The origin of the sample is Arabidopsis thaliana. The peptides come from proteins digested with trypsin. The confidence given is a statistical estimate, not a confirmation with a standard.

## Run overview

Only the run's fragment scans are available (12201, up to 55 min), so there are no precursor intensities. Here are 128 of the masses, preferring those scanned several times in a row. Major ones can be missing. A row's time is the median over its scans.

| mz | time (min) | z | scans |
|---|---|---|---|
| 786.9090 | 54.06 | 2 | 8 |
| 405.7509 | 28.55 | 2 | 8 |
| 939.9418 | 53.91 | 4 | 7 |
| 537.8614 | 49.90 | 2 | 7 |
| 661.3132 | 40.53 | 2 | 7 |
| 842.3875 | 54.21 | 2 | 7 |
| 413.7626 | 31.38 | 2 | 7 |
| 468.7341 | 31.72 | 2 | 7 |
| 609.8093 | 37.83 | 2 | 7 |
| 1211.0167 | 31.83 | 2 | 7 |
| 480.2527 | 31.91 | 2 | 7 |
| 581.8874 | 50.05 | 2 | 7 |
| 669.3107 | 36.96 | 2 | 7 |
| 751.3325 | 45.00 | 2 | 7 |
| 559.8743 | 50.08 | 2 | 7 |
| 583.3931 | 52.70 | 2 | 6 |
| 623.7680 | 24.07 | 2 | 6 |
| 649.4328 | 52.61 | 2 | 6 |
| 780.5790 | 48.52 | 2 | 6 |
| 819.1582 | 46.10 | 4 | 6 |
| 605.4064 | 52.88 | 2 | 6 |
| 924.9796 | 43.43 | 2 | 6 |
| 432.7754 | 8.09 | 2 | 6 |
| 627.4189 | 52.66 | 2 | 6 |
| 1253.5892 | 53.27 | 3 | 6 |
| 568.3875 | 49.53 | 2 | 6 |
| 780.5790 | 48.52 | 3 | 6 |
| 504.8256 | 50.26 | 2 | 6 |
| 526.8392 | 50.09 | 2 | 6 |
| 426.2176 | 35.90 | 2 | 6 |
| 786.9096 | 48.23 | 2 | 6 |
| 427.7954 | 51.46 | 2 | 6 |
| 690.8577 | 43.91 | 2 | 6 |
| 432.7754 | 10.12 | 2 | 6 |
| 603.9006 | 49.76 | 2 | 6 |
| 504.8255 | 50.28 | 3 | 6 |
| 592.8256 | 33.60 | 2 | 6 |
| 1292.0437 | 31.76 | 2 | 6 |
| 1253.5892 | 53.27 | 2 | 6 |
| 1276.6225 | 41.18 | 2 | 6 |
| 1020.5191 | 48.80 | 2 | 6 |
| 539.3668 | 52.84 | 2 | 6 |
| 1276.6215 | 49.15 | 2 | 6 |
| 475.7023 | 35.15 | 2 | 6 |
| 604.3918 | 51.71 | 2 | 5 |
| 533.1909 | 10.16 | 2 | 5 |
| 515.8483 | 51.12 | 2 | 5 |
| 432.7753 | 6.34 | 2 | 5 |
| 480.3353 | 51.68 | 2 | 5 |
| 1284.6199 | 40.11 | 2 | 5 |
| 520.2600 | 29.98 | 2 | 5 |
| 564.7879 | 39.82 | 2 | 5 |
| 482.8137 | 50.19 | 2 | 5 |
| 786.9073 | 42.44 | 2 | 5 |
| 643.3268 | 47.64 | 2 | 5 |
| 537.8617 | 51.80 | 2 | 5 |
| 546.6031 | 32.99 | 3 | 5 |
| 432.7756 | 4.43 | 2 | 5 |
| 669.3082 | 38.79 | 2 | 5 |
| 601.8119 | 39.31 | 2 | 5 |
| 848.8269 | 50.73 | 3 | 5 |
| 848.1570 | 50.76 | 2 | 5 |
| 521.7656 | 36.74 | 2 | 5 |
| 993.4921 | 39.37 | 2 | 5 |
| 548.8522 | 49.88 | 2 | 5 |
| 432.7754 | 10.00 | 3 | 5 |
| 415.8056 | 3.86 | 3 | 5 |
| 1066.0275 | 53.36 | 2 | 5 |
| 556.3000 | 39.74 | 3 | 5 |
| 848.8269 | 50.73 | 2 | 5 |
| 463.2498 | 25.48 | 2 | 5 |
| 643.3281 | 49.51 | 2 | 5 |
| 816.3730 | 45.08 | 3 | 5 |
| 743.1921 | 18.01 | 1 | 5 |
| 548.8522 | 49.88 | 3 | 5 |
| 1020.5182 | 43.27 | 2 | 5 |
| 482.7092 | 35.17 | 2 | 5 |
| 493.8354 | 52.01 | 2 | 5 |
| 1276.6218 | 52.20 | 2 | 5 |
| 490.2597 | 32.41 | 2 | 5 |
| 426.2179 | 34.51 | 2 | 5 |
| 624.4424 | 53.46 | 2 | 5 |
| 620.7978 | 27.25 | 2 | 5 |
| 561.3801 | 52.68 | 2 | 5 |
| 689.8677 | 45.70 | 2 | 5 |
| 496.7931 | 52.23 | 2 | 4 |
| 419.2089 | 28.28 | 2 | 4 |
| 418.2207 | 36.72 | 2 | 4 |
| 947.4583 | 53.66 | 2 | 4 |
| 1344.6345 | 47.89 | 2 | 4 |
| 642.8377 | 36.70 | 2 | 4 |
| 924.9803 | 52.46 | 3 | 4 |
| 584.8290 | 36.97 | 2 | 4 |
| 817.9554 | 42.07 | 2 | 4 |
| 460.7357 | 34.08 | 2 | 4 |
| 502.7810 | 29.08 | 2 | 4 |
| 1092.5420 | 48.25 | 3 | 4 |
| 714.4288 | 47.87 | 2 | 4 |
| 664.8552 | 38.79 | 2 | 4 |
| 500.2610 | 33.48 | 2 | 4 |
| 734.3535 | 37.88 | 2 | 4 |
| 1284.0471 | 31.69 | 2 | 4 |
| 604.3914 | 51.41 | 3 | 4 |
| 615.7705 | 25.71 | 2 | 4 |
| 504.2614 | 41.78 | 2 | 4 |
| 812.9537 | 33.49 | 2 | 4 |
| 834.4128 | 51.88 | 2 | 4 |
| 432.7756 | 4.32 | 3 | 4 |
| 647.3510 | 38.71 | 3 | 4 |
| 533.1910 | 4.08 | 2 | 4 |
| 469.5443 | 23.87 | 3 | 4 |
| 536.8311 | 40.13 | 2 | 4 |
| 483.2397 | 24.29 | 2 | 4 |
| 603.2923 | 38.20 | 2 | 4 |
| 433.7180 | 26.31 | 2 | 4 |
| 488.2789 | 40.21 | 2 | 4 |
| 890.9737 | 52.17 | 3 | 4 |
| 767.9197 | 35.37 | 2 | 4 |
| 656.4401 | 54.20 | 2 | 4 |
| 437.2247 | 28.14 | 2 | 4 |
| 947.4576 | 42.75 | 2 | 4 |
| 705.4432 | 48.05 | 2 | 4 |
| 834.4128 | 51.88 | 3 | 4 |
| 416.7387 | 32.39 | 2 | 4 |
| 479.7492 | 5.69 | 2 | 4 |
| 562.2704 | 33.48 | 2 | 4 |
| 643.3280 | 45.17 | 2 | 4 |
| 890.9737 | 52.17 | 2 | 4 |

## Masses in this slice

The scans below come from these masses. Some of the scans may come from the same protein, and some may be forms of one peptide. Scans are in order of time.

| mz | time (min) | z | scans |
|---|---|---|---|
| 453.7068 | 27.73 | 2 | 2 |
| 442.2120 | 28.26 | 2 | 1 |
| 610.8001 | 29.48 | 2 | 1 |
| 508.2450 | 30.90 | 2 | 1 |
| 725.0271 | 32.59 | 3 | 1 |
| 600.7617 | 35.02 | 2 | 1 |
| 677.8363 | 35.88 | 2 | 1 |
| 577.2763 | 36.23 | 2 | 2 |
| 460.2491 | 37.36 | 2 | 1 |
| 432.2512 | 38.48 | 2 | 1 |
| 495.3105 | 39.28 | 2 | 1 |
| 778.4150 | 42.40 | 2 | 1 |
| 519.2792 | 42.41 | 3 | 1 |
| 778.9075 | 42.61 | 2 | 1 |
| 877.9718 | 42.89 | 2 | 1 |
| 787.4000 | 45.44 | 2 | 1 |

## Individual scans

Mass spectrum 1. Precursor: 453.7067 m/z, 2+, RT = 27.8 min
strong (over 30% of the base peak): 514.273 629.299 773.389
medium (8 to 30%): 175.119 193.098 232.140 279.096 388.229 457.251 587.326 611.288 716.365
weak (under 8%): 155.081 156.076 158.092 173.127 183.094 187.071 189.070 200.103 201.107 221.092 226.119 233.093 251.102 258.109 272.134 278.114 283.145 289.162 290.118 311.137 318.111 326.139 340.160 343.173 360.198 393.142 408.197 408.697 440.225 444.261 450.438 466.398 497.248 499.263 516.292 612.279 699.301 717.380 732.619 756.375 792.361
Matched peaks:
175.119: y(1) +R
232.140: y(2) +G
360.198: y(3) +Q
457.251: y(4) +P
514.273: y(5) +G
629.299: y(6) +D
792.361: y(7) +Y
278.114: b(3) +GGY
393.142: b(4) +D
158.092: y(1)-NH3
343.173: y(3)-NH3
440.225: y(4)-NH3
497.248: y(5)-NH3
611.288: y(6)-H2O
612.279: y(6)-NH3
155.081: int GP
193.098: int GY-CO
221.092: int GY
226.119: int PQ
251.102: int YD-CO
279.096: int YD
340.160: int GPQG
Proposed peptide: GGYDGPQGR [secure, 99%]
Protein: DNA/RNA-binding protein Alba-like domain-containing protein (AN1_LOCUS6637, A0A654EPD5)
Likely also present: MGEAQVNR/2 at m/z 452.72, with b(2) 189.070, y(2) 289.162, b(3) 318.111, y(3) 388.229, y(4) 516.292, y(5) 587.326, y(6) 716.365, y(7) 773.389

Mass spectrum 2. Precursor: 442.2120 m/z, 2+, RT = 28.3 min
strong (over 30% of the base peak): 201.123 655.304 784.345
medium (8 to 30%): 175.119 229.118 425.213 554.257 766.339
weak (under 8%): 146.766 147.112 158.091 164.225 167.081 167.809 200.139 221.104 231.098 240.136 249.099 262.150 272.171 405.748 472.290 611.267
Matched peaks:
175.119: y(1) +R
262.150: y(2) +S
425.213: y(3) +Y
554.257: y(4) +E
655.304: y(5) +T
784.345: y(6) +E
229.118: b(2) +VE
158.091: y(1)-NH3
766.339: y(6)-H2O
201.123: a(2)
231.098: int ET
Proposed peptide: VETEYSR [secure, 99%]
Protein: Small acidic protein-like domain-containing protein (C24_LOCUS15931, A0A5S9XLF1)

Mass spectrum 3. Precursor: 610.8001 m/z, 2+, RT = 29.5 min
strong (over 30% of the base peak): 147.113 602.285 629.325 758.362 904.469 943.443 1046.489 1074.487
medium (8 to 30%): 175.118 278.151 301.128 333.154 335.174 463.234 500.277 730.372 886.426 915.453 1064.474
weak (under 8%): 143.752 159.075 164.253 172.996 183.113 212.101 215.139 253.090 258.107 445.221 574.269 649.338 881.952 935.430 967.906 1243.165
Matched peaks:
147.113: y(1) +K
278.151: y(2) +M
335.174: y(3) +G
463.234: y(4) +Q
500.277: b(4)
629.325: b(5) +E
758.362: b(6) +E
886.426: b(7) +Q
943.443: b(8) +G
1074.487: b(9) +M
445.221: y(4)-H2O
574.269: y(5)-H2O
1046.489: y(9)-H2O
730.372: a(6)
915.453: a(8)
602.285: parent-NH3^2+
215.139: int TL
258.107: int EQ
Proposed peptide: RETLEEQGMK [secure, 99%]
Protein: Protein RRC1 (RRC1, Q9C5J3)

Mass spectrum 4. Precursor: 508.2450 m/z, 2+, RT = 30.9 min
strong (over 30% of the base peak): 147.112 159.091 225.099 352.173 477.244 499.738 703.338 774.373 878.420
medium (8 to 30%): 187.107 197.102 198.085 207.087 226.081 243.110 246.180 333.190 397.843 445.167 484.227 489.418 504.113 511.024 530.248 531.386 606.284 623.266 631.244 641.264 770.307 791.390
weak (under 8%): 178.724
Matched peaks:
147.112: y(1) +K
246.180: y(2) +V
791.390: y(6)
878.420: y(7) +S
225.099: b(2) +HS
641.264: b(5) +TWE
770.307: b(6) +E
207.087: b(2)-H2O
197.102: a(2)
445.167: int WEE
159.091: imm. W
Proposed peptide: HSTWEEVK [secure, 99%]
Protein: Protein RRC1 (RRC1, Q9C5J3)

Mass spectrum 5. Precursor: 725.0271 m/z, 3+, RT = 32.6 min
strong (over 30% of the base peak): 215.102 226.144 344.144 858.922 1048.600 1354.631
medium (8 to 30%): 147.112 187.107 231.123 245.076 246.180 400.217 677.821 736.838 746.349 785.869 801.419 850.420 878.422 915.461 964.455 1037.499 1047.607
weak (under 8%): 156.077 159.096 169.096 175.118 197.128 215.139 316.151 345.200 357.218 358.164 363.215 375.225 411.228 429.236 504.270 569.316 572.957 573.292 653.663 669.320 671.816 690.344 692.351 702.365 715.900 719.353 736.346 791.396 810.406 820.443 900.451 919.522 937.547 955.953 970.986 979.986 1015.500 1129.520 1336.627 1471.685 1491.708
Against scan 4, this peptide measures about 1157.58 Da heavier. The peaks in common include scan 4's y(1), y(2), y(6) and y(7).
Matched peaks:
147.112: y(1) +K
246.180: y(2) +V
375.225: y(3) +E
504.270: y(4) +E
690.344: y(5) +W
791.396: y(6) +T
878.422: y(7) +S
1129.520: y(9) +NH
1354.631: y(11) +PQ
677.821: y(11)^2+
1491.708: y(12) +H
746.349: y(12)^2+
810.406: y(13)^2+ +K
858.922: y(14)^2+ +P
915.461: y(15)^2+ +I
979.986: y(16)^2+ +E
653.663: y(16)^3+
1037.499: y(17)^2+ +D
215.102: b(2) +VD
344.144: b(3) +E
964.455: b(16)^2+
1336.627: y(11)-H2O
850.420: y(14)-NH3^2+
970.986: y(16)-H2O^2+
801.419: b(7)-H2O
187.107: a(2)
316.151: a(3)
719.353: parent-NH3^3+
245.076: int DE
363.215: int PKH
702.365: int PKHPQN
Proposed peptide: VDEIPKHPQNHSTWEEVK [secure, 99%]
Protein: Protein RRC1 (RRC1, Q9C5J3)

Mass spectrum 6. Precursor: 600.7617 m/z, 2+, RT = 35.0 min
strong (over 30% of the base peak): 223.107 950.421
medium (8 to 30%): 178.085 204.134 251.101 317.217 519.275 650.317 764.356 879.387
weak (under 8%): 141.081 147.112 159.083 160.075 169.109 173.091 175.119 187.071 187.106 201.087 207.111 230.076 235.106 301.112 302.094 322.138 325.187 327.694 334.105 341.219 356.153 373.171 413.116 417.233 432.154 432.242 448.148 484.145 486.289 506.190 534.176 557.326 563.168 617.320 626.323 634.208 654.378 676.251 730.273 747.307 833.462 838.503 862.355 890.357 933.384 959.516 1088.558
Matched peaks:
147.112: y(1) +K
204.134: y(2) +G
317.217: y(3) +I
432.242: y(4) +D
519.275: y(5) +S
650.317: y(6) +M
764.356: y(7) +N
879.387: y(8) +D
950.421: y(9) +A
251.101: b(2) +SY
322.138: b(3) +A
187.106: y(2)-NH3
862.355: y(8)-NH3
534.176: b(5)-NH3
223.107: a(2)
187.071: int AD
207.111: int YA-CO
230.076: int DN
235.106: int YA
301.112: int ADN
334.105: int MSD
373.171: int SDIG
432.154: int ADNM
448.148: int DNMS
Proposed peptide: SYADNMSDIGK [secure, 99%]
Protein: Protein RRC1 (RRC1, Q9C5J3)

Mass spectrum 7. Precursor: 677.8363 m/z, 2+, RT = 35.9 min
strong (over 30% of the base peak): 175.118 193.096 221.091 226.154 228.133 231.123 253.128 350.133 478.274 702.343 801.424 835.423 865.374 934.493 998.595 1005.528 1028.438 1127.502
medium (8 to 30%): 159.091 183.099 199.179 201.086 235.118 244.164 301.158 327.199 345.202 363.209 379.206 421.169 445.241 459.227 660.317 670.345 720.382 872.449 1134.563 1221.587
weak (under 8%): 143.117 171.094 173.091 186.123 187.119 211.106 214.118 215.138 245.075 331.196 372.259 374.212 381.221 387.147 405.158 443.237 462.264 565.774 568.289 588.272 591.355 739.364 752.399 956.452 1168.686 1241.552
Matched peaks:
253.128: y(2) +HP
381.221: y(3) +K
478.274: y(4) +P
591.355: y(5) +I
835.423: y(7) +DE
934.493: y(8) +V
1005.528: y(9) +A
1134.563: y(10) +E
221.091: b(2) +GY
350.133: b(3) +E
421.169: b(4) +A
235.118: y(2)-H2O
363.209: y(3)-H2O
1221.587: b(11)-H2O
193.096: a(2)
173.091: int EA-CO
201.086: int EA
226.154: int PK
245.075: int DE
Proposed peptide: GYEAVDEIPKHP [secure, 99%]
Protein: Protein RRC1 (RRC1, Q9C5J3)

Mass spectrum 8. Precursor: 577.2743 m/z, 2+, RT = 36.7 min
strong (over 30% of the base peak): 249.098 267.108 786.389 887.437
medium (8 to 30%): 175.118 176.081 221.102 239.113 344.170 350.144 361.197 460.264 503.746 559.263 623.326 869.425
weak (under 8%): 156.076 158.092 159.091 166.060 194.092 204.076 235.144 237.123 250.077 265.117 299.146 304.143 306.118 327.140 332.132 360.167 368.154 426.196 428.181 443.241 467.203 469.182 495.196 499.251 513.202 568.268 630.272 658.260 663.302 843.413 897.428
Matched peaks:
175.118: y(1) +R
361.197: y(2) +W
460.264: y(3) +V
623.326: y(4) +Y
786.389: y(5) +Y
887.437: y(6) +T
267.108: b(2) +EH
368.154: b(3) +T
158.092: y(1)-NH3
344.170: y(2)-NH3
443.241: y(3)-NH3
869.425: y(6)-H2O
503.746: y(7)-H2O^2+
249.098: b(2)-H2O
350.144: b(3)-H2O
513.202: b(4)-H2O
239.113: a(2)
568.268: parent-H2O^2+
237.123: int TY-CO
265.117: int TY
428.181: int TYY
159.091: imm. W
Proposed peptide: EHTYYVWR [secure, 99%]
Protein: Protein RRC1 (RRC1, Q9C5J3) (or a close relative)

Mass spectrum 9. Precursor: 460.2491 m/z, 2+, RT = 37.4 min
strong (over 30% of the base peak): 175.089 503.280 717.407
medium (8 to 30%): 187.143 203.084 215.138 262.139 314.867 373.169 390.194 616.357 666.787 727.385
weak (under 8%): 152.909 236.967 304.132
Matched peaks:
262.139: y(2) +DK
390.194: y(3) +Q
503.280: y(4) +L
616.357: y(5) +L
717.407: y(6) +T
203.084: b(2) +AM
304.132: b(3) +T
373.169: y(3)-NH3
175.089: a(2)
187.143: int TL-CO
215.138: int TL
Proposed peptide: AMTLLQDK [secure, 99%]
Protein: DNA/RNA-binding protein Alba-like domain-containing protein (AN1_LOCUS6637, A0A654EPD5)

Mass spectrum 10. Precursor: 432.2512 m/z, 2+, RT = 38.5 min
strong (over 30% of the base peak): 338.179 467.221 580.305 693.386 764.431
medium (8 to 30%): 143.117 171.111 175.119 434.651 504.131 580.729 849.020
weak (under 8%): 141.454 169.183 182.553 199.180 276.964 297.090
Matched peaks:
175.119: y(1) +R
338.179: y(2) +Y
467.221: y(3) +E
580.305: y(4) +I
693.386: y(5) +L
764.431: y(6) +A
171.111: b(2) +VA
143.117: a(2)
Proposed peptide: VALIEYR [secure, 99%]
Protein: Protein RRC1 (RRC1, Q9C5J3)

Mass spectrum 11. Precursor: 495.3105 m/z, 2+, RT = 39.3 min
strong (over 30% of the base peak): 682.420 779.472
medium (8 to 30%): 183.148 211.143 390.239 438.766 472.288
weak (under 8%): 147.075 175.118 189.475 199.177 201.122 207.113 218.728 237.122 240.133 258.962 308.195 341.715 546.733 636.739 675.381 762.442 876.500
Matched peaks:
175.118: y(1) +R
472.288: y(4) +PVT
682.420: y(6) +PL
341.715: y(6)^2+
779.472: y(7) +P
390.239: y(7)^2+
438.766: y(8)^2+ +P
211.143: b(2) +IP
308.195: b(3) +P
762.442: y(7)-NH3
183.148: a(2)
201.122: int VT
Proposed peptide: IPPPLPVTR [secure, 99%]
Protein: Protein RRC1 (RRC1, Q9C5J3)

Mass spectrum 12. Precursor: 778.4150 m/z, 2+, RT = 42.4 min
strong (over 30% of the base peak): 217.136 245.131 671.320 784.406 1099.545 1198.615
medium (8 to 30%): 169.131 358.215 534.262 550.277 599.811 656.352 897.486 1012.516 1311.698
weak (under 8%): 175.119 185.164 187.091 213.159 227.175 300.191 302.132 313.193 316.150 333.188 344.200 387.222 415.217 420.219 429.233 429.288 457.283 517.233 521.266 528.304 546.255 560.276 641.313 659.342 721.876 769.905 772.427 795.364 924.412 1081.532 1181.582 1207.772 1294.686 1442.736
Matched peaks:
175.119: y(1) +R
333.188: y(3) +SA
420.219: y(4) +S
534.262: y(5) +N
671.320: y(6) +H
784.406: y(7) +L
897.486: y(8) +I
1012.516: y(9) +D
1099.545: y(10) +S
550.277: y(10)^2+
1198.615: y(11) +V
599.811: y(11)^2+
1311.698: y(12) +L
656.352: y(12)^2+
1442.736: y(13) +M
721.876: y(13)^2+
245.131: b(2) +LM
358.215: b(3) +L
457.283: b(4) +V
659.342: b(6) +SD
772.427: b(7) +I
517.233: y(5)-NH3
1081.532: y(10)-H2O
1181.582: y(11)-NH3
217.136: a(2)
429.288: a(4)
769.905: parent-NH3^2+
185.164: int LV-CO
213.159: int LV
227.175: int IL
300.191: int LVS
302.132: int VSD
316.150: int SDI
344.200: int MLV
415.217: int LVSD
429.233: int SDIL
Proposed peptide: LMLVSDILHNSSAR [favoured, 70%]; LMLVSDIIHNSSAR [outside chance, 30%]
These differ only by I and L, which have the same mass.
Protein: Protein RRC1 (RRC1, Q9C5J3) (or a close relative)

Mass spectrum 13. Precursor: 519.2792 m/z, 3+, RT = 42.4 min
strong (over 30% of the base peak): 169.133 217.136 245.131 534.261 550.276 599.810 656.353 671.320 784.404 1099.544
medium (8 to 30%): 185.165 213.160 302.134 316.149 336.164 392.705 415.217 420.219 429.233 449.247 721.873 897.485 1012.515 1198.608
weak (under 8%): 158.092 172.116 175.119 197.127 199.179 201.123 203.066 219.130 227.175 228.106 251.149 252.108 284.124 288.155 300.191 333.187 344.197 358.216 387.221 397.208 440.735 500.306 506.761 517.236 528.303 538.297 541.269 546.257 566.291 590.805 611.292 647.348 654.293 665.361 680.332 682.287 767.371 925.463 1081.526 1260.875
Matched peaks:
175.119: y(1) +R
333.187: y(3) +SA
420.219: y(4) +S
534.261: y(5) +N
671.320: y(6) +H
336.164: y(6)^2+
784.404: y(7) +L
392.705: y(7)^2+
897.485: y(8) +I
449.247: y(8)^2+
1012.515: y(9) +D
506.761: y(9)^2+
1099.544: y(10) +S
550.276: y(10)^2+
1198.608: y(11) +V
599.810: y(11)^2+
656.353: y(12)^2+ +L
721.873: y(13)^2+ +M
245.131: b(2) +LM
358.216: b(3) +L
158.092: y(1)-NH3
517.236: y(5)-NH3
654.293: y(6)-NH3
767.371: y(7)-NH3
440.735: y(8)-NH3^2+
1081.526: y(10)-H2O
541.269: y(10)-H2O^2+
590.805: y(11)-H2O^2+
647.348: y(12)-H2O^2+
217.136: a(2)
185.165: int LV-CO
199.179: int IL-CO
203.066: int SD
213.160: int LV
227.175: int IL
251.149: int LH
252.108: int HN
284.124: int VSD-H2O
300.191: int LVS
302.134: int VSD
316.149: int SDI
344.197: int MLV
415.217: int LVSD
429.233: int SDIL
Proposed peptide: LMLVSDILHNSSAR [favoured, 70%]; LMLVSDIIHNSSAR [outside chance, 30%]
These differ only by I and L, which have the same mass.
Protein: Protein RRC1 (RRC1, Q9C5J3) (or a close relative)

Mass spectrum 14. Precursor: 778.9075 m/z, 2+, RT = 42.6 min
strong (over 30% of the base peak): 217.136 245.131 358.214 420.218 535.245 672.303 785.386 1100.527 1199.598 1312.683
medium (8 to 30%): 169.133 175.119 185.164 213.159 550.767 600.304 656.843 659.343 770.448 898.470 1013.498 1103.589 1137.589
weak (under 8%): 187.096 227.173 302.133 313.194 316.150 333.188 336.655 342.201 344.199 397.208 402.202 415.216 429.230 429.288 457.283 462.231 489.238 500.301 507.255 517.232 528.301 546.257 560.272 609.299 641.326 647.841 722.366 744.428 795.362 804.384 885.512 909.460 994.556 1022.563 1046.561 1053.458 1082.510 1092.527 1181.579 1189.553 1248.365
Matched peaks:
175.119: y(1) +R
333.188: y(3) +SA
420.218: y(4) +S
535.245: y(5) +N(deam)
672.303: y(6) +H
785.386: y(7) +L
898.470: y(8) +I
1013.498: y(9) +D
507.255: y(9)^2+
1100.527: y(10) +S
550.767: y(10)^2+
1199.598: y(11) +V
600.304: y(11)^2+
1312.683: y(12) +L
656.843: y(12)^2+
722.366: y(13)^2+ +M
245.131: b(2) +LM
358.214: b(3) +L
457.283: b(4) +V
659.343: b(6) +SD
885.512: b(8) +IL
1022.563: b(9) +H
1137.589: b(10) +N(deam)
517.232: y(5)-H2O
1082.510: y(10)-H2O
1181.579: y(11)-H2O
647.841: y(12)-H2O^2+
641.326: b(6)-H2O
217.136: a(2)
429.288: a(4)
185.164: int LV-CO
213.159: int LV
227.173: int IL
302.133: int VSD
316.150: int SDI
342.201: int DIL
344.199: int MLV
415.216: int LVSD
429.230: int SDIL
Proposed peptide: LMLVSDILHN(deam)SSAR [probable, 85%]; LMLVSDIIHN(deam)SSAR [outside chance, 10%]
These differ only by I and L, which have the same mass.
Protein: Protein RRC1 (RRC1, Q9C5J3) (or a close relative)

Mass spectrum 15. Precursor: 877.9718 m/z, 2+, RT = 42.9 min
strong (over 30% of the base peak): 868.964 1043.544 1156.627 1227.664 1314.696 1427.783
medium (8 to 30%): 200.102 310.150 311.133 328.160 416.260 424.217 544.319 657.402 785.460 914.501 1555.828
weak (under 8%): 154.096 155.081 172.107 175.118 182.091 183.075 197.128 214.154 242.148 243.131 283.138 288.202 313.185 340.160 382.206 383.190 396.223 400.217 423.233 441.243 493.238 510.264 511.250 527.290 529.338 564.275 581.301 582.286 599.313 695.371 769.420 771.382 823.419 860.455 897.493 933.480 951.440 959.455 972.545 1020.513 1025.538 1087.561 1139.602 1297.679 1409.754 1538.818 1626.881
Matched peaks:
175.118: y(1) +R
288.202: y(2) +I
416.260: y(3) +Q
544.319: y(4) +Q
657.402: y(5) +L
785.460: y(6) +Q
914.501: y(7) +E
1043.544: y(8) +E
1156.627: y(9) +L
1227.664: y(10) +A
1314.696: y(11) +S
1427.783: y(12) +I
1555.828: y(13) +Q
1626.881: y(14) +A
200.102: b(2) +QA
328.160: b(3) +Q
441.243: b(4) +I
599.313: b(6) +SA
527.290: y(4)-NH3
1025.538: y(8)-H2O
1139.602: y(9)-NH3
1297.679: y(11)-NH3
1538.818: y(13)-NH3
769.420: y(13)-H2O^2+
182.091: b(2)-H2O
183.075: b(2)-NH3
310.150: b(3)-H2O
311.133: b(3)-NH3
423.233: b(4)-H2O
424.217: b(4)-NH3
510.264: b(5)-H2O
511.250: b(5)-NH3
581.301: b(6)-H2O
582.286: b(6)-NH3
695.371: b(7)-NH3
172.107: a(2)
868.964: parent-H2O^2+
214.154: int QI-CO
242.148: int QI
243.131: int LE
313.185: int AQI
400.217: int AQIS
Proposed peptide: QAQISALEEQLQQIR [secure, 99%]
Protein: Keratin, type I cytoskeletal 10 (KRT10, P13645, Homo sapiens) (or a close relative), a common contaminant

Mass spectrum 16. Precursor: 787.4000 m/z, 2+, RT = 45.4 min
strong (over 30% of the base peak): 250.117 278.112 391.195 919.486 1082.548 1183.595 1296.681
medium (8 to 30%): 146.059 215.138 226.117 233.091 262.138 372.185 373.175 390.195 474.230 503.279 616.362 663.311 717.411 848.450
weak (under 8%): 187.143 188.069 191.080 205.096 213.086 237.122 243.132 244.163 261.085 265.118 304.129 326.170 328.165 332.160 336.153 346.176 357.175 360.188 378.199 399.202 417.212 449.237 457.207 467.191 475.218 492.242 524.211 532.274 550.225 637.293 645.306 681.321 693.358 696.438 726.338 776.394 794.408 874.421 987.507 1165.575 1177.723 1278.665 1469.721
Compared with scan 9, the neutral mass is about 654.30 Da heavier. The peaks in common include scan 9's y(2), y(3), y(4), y(5) and y(6).
Matched peaks:
262.138: y(2) +DK
390.195: y(3) +Q
503.279: y(4) +L
616.362: y(5) +L
717.411: y(6) +T
848.450: y(7) +M
919.486: y(8) +A
1082.548: y(9) +Y
1183.595: y(10) +T
1296.681: y(11) +I
278.112: b(2) +NY
391.195: b(3) +I
492.242: b(4) +T
726.338: b(6) +YA
372.185: y(3)-H2O
1165.575: y(10)-H2O
1278.665: y(11)-H2O
261.085: b(2)-NH3
474.230: b(4)-H2O
475.218: b(4)-NH3
637.293: b(5)-H2O
250.117: a(2)
187.143: int IT-CO
215.138: int IT
237.122: int TY-CO
265.118: int TY
304.129: int AMT
328.165: int MTL-H2O
336.153: int TYA
346.176: int MTL
357.175: int LQD
360.188: int YIT-H2O
378.199: int YIT
417.212: int AMTL
449.237: int ITYA
467.191: int TYAM
Proposed peptide: NYITYAMTLLQDK [secure, 99%]
Protein: DNA/RNA-binding protein Alba-like domain-containing protein (AN1_LOCUS6637, A0A654EPD5)

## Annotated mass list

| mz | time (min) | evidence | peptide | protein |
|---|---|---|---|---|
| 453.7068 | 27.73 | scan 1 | GGYDGPQGR | DNA/RNA-binding protein Alba-like domain-containing protein (A0A654EPD5) |
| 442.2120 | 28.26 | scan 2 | VETEYSR | Small acidic protein-like domain-containing protein (A0A5S9XLF1) |
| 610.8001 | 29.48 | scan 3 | RETLEEQGMK | RRC1 |
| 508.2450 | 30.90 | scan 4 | HSTWEEVK | RRC1 |
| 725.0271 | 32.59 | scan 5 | VDEIPKHPQNHSTWEEVK | RRC1 |
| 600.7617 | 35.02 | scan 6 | SYADNMSDIGK | RRC1 |
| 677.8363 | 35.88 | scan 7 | GYEAVDEIPKHP | RRC1 |
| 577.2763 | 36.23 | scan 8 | EHTYYVWR | RRC1 (or a close relative) |
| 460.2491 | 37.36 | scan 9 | AMTLLQDK | DNA/RNA-binding protein Alba-like domain-containing protein (A0A654EPD5) |
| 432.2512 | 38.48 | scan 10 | VALIEYR | RRC1 |
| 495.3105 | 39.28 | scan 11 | IPPPLPVTR | RRC1 |
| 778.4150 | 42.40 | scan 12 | LMLVSDILHNSSAR (I or L uncertain) | RRC1 (or a close relative) |
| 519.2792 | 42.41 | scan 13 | LMLVSDILHNSSAR (I or L uncertain) | RRC1 (or a close relative) |
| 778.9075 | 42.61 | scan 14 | LMLVSDILHN(deam)SSAR | RRC1 (or a close relative) |
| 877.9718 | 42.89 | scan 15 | QAQISALEEQLQQIR | KRT10 of Homo sapiens (or a close relative), a contaminant |
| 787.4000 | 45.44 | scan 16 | NYITYAMTLLQDK | DNA/RNA-binding protein Alba-like domain-containing protein (A0A654EPD5) |

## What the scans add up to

- Scans 1, 9 and 16: 3 peptides of DNA/RNA-binding protein Alba-like domain-containing protein (AN1_LOCUS6637, A0A654EPD5). These scans cover residues 31-43 and 248-256 of its 350 residues.
- Scans 3, 4, 5, 6, 7, 8, 10, 11, 12, 13 and 14: 9 peptides of Protein RRC1 (RRC1, Q9C5J3). These scans cover residues 368-375, 403-411, 498-511, 603-613, 672-693 and 804-819 of its 946 residues. 2 of the peptides could also come from a close relative.